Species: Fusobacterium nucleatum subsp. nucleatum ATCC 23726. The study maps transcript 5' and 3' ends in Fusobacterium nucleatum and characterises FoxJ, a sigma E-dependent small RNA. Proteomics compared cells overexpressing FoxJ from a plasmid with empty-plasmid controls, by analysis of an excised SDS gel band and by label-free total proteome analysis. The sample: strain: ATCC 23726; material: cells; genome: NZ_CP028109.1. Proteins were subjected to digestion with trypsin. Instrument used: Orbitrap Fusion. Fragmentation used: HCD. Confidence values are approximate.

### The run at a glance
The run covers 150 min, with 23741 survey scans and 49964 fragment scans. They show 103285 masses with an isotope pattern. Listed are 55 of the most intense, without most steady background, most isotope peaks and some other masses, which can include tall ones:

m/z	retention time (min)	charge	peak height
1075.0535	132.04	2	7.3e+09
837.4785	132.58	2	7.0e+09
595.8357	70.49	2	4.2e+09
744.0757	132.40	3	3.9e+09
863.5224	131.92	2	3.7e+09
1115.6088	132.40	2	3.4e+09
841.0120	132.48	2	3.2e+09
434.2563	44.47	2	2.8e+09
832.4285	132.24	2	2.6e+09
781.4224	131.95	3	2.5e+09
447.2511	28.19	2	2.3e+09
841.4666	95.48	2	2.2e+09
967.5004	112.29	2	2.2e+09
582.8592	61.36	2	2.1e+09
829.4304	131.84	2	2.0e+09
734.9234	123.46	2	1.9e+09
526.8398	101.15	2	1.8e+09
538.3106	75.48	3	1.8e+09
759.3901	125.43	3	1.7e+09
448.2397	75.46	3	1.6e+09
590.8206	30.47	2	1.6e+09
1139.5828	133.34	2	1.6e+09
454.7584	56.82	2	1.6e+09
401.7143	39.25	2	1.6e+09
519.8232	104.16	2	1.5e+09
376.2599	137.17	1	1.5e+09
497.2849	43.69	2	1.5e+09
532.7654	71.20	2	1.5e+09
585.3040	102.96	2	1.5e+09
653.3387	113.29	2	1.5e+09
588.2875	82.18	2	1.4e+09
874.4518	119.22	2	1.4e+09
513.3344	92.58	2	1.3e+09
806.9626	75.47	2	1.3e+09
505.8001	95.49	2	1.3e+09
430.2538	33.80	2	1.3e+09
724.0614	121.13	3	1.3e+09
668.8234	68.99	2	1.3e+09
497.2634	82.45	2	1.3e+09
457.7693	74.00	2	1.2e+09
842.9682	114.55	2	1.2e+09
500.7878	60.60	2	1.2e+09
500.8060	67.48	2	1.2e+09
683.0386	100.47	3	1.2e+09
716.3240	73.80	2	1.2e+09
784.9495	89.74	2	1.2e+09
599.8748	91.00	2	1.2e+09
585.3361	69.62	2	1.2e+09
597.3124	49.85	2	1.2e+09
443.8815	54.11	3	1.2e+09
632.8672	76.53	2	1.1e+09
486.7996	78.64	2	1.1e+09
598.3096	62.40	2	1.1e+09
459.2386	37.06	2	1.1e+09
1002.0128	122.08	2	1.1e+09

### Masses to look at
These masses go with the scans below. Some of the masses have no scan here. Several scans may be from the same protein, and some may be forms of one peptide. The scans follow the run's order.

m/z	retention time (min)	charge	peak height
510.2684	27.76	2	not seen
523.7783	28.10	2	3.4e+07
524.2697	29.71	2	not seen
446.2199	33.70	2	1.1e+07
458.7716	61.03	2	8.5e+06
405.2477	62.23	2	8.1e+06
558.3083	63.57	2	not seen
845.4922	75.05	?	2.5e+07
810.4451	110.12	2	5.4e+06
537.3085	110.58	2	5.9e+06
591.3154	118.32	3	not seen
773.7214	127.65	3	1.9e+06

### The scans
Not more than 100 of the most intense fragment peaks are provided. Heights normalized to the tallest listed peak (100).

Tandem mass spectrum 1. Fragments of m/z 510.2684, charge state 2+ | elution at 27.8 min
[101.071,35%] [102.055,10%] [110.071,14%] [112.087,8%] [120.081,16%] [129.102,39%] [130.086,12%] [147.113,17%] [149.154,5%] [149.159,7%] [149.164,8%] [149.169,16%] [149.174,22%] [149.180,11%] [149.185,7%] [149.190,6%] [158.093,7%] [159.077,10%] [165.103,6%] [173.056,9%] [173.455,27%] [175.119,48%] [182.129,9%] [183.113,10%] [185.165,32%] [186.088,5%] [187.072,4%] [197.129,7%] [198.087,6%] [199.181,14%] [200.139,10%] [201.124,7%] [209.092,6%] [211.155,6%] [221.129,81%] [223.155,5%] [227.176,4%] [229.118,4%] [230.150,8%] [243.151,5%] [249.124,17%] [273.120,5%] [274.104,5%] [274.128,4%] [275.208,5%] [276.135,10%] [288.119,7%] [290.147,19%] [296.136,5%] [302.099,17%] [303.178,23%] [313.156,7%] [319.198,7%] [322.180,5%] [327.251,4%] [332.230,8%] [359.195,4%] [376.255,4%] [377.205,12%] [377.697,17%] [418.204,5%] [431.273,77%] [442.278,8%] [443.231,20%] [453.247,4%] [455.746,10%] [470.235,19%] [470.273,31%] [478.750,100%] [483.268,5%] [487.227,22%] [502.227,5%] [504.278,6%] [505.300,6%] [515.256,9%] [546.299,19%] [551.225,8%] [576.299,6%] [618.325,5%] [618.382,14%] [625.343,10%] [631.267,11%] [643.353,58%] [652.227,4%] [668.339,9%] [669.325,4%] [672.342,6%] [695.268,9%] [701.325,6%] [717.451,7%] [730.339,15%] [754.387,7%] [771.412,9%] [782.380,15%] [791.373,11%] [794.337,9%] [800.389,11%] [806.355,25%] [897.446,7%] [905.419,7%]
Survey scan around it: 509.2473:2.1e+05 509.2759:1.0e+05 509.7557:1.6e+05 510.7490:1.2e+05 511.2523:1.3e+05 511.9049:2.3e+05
Leading candidate: TFQPN[Deamidated]QRK
Assignment confidence: 0.99
Competing matches: n/a
Peak assignments:
Q immonium 101.071
R-NH3 immonium 112.087
F immonium 120.081
y1-H2O 129.102
y1-NH3 130.086
y1 147.113
a2 221.129
b2 249.124
y5^2 322.180
y6-NH3^2 377.697
y3 431.273
y4 546.299
y5 643.353
y6-NH3 754.387
y6 771.412

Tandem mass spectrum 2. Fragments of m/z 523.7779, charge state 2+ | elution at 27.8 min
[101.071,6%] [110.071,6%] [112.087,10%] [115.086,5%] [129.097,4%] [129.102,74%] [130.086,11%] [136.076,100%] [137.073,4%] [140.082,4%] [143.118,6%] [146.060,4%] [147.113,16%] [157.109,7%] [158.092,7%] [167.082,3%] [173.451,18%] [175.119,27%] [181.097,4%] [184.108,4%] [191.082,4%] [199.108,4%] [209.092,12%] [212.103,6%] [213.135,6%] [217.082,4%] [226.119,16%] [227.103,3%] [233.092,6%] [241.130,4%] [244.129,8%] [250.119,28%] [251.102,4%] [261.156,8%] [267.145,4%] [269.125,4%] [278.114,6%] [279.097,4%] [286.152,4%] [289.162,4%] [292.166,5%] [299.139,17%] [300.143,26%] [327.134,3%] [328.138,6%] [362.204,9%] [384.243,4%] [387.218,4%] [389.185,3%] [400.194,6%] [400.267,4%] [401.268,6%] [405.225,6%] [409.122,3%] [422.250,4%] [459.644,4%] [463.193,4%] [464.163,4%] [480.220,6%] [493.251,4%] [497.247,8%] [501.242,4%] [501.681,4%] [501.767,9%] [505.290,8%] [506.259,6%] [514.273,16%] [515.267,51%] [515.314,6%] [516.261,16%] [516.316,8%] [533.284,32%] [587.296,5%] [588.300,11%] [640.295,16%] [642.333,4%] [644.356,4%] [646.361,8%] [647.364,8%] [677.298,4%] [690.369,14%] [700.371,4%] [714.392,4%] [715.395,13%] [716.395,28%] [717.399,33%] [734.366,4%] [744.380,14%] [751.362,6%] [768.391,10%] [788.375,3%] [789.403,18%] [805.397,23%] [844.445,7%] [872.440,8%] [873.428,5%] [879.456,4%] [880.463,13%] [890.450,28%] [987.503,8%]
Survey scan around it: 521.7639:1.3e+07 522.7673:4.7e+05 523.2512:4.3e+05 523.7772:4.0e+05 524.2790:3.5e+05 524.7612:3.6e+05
Leading candidate: RTFQPNQR
Assignment confidence: 0.99
Competing matches: n/a
Peak assignments:
Q immonium 101.071
R-NH3 immonium 112.087
y1-H2O 157.109
y1-NH3 158.092
y1 175.119
b2-NH3 241.130
b4^2 267.145
y2-NH3 286.152
b3-H2O 387.218
y3-NH3 400.194
b3 405.225
y4-NH3 497.247
a4 505.290
y4 514.273
parent-NH3^2 515.267
b4-NH3 516.261
b4 533.284
y5 642.333
b6 744.380
y6 789.403
a7 844.445
b7 872.440
y7-NH3 873.428
y7 890.450

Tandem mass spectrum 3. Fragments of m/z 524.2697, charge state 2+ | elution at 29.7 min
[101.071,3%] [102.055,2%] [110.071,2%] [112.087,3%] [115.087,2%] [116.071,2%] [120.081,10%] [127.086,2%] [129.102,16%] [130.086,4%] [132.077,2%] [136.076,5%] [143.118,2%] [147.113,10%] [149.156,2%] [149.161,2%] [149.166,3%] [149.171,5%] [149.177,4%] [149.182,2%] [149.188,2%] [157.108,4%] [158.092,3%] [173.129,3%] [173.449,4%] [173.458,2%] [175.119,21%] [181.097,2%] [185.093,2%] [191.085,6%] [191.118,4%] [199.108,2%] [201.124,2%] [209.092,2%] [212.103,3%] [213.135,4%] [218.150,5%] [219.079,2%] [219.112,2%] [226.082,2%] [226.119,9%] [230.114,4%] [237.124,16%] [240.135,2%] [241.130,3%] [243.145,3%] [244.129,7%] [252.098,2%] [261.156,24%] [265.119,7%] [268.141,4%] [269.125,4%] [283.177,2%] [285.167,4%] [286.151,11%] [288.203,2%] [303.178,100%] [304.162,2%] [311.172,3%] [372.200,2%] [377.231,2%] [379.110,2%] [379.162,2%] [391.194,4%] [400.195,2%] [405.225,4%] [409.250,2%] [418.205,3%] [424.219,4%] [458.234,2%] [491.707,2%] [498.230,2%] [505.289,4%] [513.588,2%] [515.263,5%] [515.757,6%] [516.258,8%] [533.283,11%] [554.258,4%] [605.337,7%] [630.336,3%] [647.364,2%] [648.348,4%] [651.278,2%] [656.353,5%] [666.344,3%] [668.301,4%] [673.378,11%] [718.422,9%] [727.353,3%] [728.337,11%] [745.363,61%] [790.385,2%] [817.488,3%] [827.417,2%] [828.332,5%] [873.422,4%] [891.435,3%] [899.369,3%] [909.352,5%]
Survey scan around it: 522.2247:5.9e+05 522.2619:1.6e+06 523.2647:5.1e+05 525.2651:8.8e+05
Relative to scan 2, this peptide measures about 0.98 Da heavier. Shared peaks include that scan's b3, b4 and y1. Shifted by that mass: that scan's b6 to 745.363, b7 to 873.422, y4 to 515.263, y6 to 790.385, y7 to 891.435.
Leading candidate: RTFQPN[Deamidated]QR
Assignment confidence: 0.99
Competing matches: n/a
Peak assignments:
Q immonium 101.071
R-NH3 immonium 112.087
F immonium 120.081
y1-H2O 157.108
y1-NH3 158.092
y1 175.119
int(QP) 226.119
b2-NH3 241.130
y2-H2O 285.167
y2-NH3 286.151
y2 303.178
a3 377.231
y3-H2O 400.195
b3 405.225
y3 418.205
y4-NH3 498.230
a4 505.289
y4 515.263
parent-NH3^2 515.757
b4-NH3 516.258
b4 533.283
b5 630.336
b6-H2O 727.353
b6-NH3 728.337
b6 745.363
y6 790.385
b7 873.422
y7 891.435

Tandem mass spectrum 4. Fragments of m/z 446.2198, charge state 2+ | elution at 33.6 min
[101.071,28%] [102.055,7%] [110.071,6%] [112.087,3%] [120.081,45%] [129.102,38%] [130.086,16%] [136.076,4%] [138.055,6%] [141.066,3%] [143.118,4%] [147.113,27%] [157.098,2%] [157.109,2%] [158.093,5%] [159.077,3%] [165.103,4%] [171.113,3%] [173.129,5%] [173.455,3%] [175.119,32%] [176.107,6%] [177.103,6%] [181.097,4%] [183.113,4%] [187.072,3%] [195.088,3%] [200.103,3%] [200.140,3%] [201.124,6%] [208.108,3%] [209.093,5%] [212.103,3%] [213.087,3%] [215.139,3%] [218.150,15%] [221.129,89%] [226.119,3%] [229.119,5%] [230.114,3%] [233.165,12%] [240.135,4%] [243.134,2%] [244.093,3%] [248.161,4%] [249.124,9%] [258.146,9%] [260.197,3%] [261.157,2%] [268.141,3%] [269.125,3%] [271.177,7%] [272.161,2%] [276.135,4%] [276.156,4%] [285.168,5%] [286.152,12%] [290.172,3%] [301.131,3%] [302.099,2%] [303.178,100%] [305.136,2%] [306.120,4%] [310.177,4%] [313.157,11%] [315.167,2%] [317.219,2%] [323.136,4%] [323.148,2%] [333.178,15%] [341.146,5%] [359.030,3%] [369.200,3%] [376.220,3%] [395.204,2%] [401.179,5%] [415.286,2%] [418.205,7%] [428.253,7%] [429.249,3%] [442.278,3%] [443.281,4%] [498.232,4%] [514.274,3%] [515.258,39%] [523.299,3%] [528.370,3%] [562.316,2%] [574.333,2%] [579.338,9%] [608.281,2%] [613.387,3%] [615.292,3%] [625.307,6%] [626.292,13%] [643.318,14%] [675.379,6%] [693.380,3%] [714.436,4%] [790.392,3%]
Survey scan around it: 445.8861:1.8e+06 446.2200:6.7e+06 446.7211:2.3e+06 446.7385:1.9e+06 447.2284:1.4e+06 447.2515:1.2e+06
Compared with scan 1, the neutral mass is about 128.10 Da lighter. The peaks in common include scan 1's b2. Moved by the same mass: that scan's y3 to 303.178 (y2 here), y4 to 418.205 (y3 here), y5 to 515.258 (y4 here), y6 to 643.318 (y5 here).
Leading candidate: TFQPN[Deamidated]QR
Assignment confidence: 0.99
Competing matches: n/a
Peak assignments:
Q immonium 101.071
R-NH3 immonium 112.087
F immonium 120.081
y1-H2O 157.109
y1-NH3 158.093
y1 175.119
int(PN[Deamidated]) 213.087
a2 221.129
int(QP) 226.119
int(N[Deamidated]Q) 244.093
b2 249.124
int(FQ) 276.135
y2-H2O 285.168
y2-NH3 286.152
y2 303.178
int(QPN[Deamidated]) 341.146
y3-NH3 401.179
y3 418.205
y4-NH3 498.232
y4 515.258
y5-NH3 626.292
y5 643.318
y6 790.392

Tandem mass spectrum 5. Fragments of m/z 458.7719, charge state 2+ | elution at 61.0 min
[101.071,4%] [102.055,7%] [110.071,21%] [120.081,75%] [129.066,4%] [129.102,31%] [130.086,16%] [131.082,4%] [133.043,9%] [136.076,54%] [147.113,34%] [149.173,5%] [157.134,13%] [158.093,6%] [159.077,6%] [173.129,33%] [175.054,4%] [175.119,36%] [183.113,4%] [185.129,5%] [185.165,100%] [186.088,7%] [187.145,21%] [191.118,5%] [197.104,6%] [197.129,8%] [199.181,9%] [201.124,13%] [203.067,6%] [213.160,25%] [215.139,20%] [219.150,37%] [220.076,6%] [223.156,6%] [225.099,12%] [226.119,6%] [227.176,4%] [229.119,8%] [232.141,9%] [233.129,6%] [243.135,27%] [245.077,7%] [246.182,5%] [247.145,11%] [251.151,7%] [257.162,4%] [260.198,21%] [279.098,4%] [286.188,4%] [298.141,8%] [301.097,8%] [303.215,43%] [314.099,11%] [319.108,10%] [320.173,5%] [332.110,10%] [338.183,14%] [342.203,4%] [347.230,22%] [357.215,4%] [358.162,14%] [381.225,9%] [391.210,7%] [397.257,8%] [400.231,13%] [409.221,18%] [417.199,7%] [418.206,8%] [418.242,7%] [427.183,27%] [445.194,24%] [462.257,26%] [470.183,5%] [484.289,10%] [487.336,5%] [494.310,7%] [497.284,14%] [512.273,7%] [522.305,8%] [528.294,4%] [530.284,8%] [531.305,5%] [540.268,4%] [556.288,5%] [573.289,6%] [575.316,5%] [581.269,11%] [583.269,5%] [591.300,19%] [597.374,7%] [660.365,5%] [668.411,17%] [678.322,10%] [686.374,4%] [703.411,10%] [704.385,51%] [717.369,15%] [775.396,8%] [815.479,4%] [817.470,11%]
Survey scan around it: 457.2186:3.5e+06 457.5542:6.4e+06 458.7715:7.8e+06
Leading candidate: VILEDSIK
Assignment confidence: 0.99
Competing matches: n/a
Peak assignments:
E immonium 102.055
y1-H2O 129.102
y1-NH3 130.086
y1 147.113
a2 185.165
b2 213.160
y2 260.198
int(EDS-H2O) 314.099
int(EDS) 332.110
y3 347.230
int(LED) 358.162
y7-H2O^2 400.231
int(LEDS) 445.194
y4 462.257
y5-H2O 573.289
y5 591.300
y6-H2O 686.374
y6 704.385
y7 817.470
Likely co-fragmented peptide: C[Carbamidomethyl]SALYDEIDKR/3 at m/z 457.22, with y1 175.119, y2 303.215, b3 319.108, y3 418.242, y5 660.365, y6 775.396

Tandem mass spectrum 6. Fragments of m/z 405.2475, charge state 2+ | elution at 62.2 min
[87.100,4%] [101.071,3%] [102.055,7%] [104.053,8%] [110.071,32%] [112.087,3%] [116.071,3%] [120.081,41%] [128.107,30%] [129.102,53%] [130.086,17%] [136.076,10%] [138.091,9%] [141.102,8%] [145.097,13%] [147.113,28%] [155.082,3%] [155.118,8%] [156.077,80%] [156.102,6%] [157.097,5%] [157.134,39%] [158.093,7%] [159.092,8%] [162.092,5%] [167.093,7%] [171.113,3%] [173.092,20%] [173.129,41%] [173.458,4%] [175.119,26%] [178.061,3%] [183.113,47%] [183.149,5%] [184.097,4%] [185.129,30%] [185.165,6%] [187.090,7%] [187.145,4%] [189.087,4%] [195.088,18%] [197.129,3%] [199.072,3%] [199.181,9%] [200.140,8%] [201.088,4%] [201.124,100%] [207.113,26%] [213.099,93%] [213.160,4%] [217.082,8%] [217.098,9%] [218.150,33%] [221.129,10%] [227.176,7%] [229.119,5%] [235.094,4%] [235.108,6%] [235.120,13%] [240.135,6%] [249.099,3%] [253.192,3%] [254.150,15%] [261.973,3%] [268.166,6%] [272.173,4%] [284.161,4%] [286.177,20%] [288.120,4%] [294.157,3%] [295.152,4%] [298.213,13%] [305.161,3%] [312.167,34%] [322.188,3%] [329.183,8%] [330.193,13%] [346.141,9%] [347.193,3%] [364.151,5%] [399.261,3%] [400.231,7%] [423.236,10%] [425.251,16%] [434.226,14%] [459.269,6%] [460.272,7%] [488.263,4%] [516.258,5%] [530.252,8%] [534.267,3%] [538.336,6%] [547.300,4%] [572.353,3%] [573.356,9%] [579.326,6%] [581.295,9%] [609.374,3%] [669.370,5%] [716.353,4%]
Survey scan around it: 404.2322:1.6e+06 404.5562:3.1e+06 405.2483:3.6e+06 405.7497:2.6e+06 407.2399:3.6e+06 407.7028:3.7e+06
Leading candidate: none found

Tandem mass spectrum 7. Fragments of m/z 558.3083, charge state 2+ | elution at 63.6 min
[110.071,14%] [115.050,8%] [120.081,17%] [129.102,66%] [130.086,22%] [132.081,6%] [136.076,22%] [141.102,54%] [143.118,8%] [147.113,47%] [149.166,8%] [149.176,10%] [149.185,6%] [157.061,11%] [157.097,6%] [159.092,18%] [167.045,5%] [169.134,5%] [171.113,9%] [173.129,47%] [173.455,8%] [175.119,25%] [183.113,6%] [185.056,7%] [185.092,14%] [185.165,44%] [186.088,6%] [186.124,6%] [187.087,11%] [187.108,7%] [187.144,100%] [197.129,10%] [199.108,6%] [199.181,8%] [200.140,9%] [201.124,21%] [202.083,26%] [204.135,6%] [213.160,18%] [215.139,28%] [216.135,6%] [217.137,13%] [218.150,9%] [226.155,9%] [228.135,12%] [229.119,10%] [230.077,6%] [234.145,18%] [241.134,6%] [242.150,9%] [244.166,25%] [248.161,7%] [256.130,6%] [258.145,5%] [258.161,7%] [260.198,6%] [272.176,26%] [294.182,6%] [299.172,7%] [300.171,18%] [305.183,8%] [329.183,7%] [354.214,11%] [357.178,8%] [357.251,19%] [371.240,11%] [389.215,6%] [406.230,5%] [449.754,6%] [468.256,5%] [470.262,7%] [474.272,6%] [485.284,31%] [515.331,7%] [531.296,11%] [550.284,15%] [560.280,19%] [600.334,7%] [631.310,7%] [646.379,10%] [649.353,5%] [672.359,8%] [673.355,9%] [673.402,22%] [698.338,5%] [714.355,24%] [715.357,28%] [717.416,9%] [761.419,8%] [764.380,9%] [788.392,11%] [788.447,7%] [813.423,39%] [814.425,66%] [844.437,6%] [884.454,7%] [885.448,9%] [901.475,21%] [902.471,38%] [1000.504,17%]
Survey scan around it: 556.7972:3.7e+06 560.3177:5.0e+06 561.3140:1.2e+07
Leading candidate: TILDIGNNQK
Assignment confidence: 0.99
Competing matches: n/a
Peak assignments:
y1-H2O 129.102
y1-NH3 130.086
y1 147.113
a2 187.144
b2-H2O 197.129
b2 215.139
y2-NH3 258.145
y3 389.215
y5 560.280
y7 788.392
y8-NH3 884.454
y8 901.475
Likely co-fragmented peptide: IWVNDNPVR/2 at m/z 556.80, with y1 175.119, b2 300.171, y3 371.240, y4 485.284, y6 714.355, y7 813.423

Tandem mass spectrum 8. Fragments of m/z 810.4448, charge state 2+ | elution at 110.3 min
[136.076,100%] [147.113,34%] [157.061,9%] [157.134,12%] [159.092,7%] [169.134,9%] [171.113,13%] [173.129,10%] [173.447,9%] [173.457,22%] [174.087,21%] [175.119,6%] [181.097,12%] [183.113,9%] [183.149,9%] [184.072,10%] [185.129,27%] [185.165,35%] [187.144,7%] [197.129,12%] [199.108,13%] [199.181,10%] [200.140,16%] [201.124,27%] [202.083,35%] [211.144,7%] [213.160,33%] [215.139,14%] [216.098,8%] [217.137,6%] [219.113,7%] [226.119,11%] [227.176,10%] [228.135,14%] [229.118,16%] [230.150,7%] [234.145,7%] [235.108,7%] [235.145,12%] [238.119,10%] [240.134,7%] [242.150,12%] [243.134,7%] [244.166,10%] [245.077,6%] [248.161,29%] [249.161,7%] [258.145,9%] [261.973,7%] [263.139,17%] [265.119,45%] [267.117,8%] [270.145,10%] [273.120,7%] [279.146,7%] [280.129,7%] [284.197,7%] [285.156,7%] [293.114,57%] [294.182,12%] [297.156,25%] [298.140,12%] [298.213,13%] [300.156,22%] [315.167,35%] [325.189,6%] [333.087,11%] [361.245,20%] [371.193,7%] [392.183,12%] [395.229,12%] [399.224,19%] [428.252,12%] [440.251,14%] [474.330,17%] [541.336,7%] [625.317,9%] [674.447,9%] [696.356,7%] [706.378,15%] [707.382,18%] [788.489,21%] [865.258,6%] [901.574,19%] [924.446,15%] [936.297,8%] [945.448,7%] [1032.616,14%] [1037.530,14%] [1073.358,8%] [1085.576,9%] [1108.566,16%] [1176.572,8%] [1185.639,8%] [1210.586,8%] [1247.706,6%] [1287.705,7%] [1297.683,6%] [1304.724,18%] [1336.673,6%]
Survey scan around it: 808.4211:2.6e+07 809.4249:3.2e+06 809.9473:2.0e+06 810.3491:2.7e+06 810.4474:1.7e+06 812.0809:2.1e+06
Leading candidate: NSLGNTMINSLLLTK isolated at M+1
Assignment confidence: 0.99
Competing matches: n/a
Peak assignments:
y1 147.113
a2 174.087
b2-H2O 184.072
b2 202.083
y2-H2O 230.150
int(SLG-H2O) 240.134
y2 248.161
int(SLG) 258.145
int(GNT) 273.120
int(LGN) 285.156
b3-H2O 297.156
b3-NH3 298.140
b3 315.167
y3 361.245
int(INSL) 428.252
y4 474.330
y6 674.447
y7 788.489
y8 901.574
b9 945.448
y9 1032.616
y11 1247.706
y12-NH3 1287.705
y12 1304.724

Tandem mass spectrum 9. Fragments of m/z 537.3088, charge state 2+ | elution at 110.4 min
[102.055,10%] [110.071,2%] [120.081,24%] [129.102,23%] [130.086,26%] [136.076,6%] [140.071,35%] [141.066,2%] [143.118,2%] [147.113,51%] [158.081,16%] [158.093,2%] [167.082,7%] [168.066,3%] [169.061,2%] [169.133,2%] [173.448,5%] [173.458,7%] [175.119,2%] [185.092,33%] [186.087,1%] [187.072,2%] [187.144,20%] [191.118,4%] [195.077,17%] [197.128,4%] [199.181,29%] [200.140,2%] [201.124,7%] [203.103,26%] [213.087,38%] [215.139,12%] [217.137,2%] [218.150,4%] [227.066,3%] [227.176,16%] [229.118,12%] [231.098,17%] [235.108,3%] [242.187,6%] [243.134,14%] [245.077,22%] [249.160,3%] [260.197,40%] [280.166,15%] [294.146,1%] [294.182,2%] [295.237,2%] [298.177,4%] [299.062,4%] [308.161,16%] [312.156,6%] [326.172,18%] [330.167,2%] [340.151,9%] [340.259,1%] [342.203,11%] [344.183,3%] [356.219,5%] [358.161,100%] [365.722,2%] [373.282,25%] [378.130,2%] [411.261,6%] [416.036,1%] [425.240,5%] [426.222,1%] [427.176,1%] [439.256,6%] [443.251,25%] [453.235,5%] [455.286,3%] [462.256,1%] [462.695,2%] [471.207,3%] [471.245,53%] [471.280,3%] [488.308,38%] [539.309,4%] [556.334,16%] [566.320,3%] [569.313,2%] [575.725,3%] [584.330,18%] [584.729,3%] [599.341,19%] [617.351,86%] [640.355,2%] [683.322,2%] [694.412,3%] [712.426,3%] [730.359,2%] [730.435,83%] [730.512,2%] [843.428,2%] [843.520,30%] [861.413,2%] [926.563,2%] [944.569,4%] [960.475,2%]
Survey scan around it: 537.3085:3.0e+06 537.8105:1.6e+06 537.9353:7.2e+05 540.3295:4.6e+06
Leading candidate: ETLLEDLIK
Assignment confidence: 0.99
Competing matches: n/a
Peak assignments:
a1 102.055
y1-H2O 129.102
y1-NH3 130.086
y1 147.113
int(TL-CO) 187.144
int(TL-H2O) 197.128
int(LL-CO) 199.181
int(DL-CO) 201.124
a2 203.103
b2-H2O 213.087
int(TL) 215.139
int(ED-H2O) 227.066
int(LL) 227.176
int(DL) 229.118
b2 231.098
y2-H2O 242.187
int(LE) 243.134
int(ED) 245.077
y2 260.197
b3-H2O 326.172
int(LED-H2O) 340.151
int(DLI) 342.203
b3 344.183
int(LLE) 356.219
int(LED) 358.161
y6^2 365.722
y3 373.282
b4-H2O 439.256
int(LLED) 471.245
y4-NH3 471.280
y4 488.308
y5-H2O 599.341
y5 617.351
b6-H2O 683.322
y6-H2O 712.426
y6 730.435
y7 843.520
y8-H2O 926.563
y8 944.569

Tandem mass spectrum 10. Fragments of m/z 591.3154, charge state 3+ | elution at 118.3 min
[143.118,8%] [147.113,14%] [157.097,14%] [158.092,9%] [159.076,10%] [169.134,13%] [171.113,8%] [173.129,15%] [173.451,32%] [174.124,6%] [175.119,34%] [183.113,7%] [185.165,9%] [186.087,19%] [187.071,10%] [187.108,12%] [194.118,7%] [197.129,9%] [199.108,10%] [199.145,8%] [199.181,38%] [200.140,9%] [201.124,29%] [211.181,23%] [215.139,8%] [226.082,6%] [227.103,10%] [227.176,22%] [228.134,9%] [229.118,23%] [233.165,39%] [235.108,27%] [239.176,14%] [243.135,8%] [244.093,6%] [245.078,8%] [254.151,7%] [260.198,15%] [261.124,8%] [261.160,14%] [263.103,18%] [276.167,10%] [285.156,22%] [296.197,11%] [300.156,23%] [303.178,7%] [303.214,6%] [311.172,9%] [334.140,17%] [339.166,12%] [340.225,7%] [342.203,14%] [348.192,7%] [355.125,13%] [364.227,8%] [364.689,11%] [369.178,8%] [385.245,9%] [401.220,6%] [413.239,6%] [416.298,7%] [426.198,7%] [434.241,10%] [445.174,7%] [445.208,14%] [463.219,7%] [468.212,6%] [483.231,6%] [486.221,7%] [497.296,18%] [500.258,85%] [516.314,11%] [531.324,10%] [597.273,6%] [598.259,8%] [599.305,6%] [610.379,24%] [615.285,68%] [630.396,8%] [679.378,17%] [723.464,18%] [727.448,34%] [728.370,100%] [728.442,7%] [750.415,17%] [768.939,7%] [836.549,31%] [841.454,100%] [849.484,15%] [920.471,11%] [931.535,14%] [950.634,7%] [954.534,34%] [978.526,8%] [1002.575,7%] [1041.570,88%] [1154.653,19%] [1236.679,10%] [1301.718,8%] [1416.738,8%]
Leading candidate: VGQADFLSIIIDSHTR
Assignment confidence: 0.99
Competing matches: n/a
Peak assignments:
b2 157.097
y1-NH3 158.092
y1 175.119
y2 276.167
b3 285.156
int(ADF) 334.140
b4-NH3 339.166
int(IID) 342.203
int(FLS) 348.192
y6^2 364.689
int(DFLS) 463.219
y4-NH3 483.231
y4 500.258
y5-H2O 597.273
y5-NH3 598.259
y5 615.285
y6 728.370
y7 841.454
y8 954.534
y9 1041.570
y10 1154.653
y11 1301.718
y12 1416.738

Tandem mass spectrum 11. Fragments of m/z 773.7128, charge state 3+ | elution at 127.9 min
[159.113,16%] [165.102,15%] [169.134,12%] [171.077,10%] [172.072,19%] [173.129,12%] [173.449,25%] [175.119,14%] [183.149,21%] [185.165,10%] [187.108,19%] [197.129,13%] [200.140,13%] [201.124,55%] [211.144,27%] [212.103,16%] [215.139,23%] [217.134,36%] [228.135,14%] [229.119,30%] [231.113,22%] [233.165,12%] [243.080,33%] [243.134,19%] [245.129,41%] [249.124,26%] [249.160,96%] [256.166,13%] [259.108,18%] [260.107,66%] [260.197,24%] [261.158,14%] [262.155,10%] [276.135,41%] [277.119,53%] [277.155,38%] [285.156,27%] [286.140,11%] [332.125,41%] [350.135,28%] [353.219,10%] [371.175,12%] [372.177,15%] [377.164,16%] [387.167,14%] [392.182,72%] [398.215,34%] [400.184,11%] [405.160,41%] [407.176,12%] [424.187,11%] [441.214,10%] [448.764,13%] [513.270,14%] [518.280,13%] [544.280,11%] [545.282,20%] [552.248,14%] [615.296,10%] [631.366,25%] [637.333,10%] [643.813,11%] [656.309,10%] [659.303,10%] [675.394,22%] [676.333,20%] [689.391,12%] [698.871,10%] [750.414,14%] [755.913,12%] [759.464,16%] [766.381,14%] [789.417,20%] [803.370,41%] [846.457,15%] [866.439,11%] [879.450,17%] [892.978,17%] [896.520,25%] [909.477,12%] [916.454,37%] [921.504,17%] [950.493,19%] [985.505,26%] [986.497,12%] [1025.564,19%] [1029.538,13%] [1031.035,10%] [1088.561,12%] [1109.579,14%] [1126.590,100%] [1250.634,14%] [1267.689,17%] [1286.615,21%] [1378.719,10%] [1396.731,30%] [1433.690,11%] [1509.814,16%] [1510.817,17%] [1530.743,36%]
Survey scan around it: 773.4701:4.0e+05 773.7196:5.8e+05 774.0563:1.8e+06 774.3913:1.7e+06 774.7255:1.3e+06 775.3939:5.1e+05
Leading candidate: YLDIGNLPFC[Carbamidomethyl]PLIEEFHNK
Assignment confidence: 0.90
Competing matches: n/a
Peak assignments:
a2 249.160
y2 261.158
b2 277.155
int(IGN) 285.156
int(DIG) 286.140
int(C[Carbamidomethyl]PL) 371.175
int(IEE) 372.177
b3 392.182
y3 398.215
int(DIGN) 400.184
int(PFC[Carbamidomethyl]) 405.160
b5-H2O 544.280
y4 545.282
int(PFC[Carbamidomethyl]PL) 615.296
y10^2 643.813
b6-NH3 659.303
b6 676.333
b7 789.417
y6 803.370
y7 916.454
y8 1029.538
y9 1126.590
y10 1286.615
y11 1433.690
y12 1530.743

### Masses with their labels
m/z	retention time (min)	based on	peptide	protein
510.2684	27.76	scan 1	TFQPN[Deamidated]QRK	rpmH
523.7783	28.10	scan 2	RTFQPNQR	rpmH
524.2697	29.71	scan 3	RTFQPN[Deamidated]QR	rpmH
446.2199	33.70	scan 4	TFQPN[Deamidated]QR	rpmH
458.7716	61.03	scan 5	VILEDSIK	glmE
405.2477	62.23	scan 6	unknown	-
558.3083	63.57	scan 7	TILDIGNNQK	glmE
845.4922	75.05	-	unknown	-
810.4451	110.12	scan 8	NSLGNTMINSLLLTK isolated at M+1	glmE
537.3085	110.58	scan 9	ETLLEDLIK	glmE
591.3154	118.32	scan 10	VGQADFLSIIIDSHTR	glmE
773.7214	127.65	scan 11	YLDIGNLPFC[Carbamidomethyl]PLIEEFHNK	glmE

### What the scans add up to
- Scans 1, 2, 3 and 4: 3 peptides of Large ribosomal subunit protein bL34 (rpmH, P68997). These scans cover residues 3-11 of its 44 residues.
- Scans 5, 7, 8, 9, 10 and 11: 6 peptides of Glutamate mutase epsilon subunit (glmE, Q8RHY5). These scans cover residues 69-77, 85-100, 109-116, 334-358 and 430-448 of its 485 residues.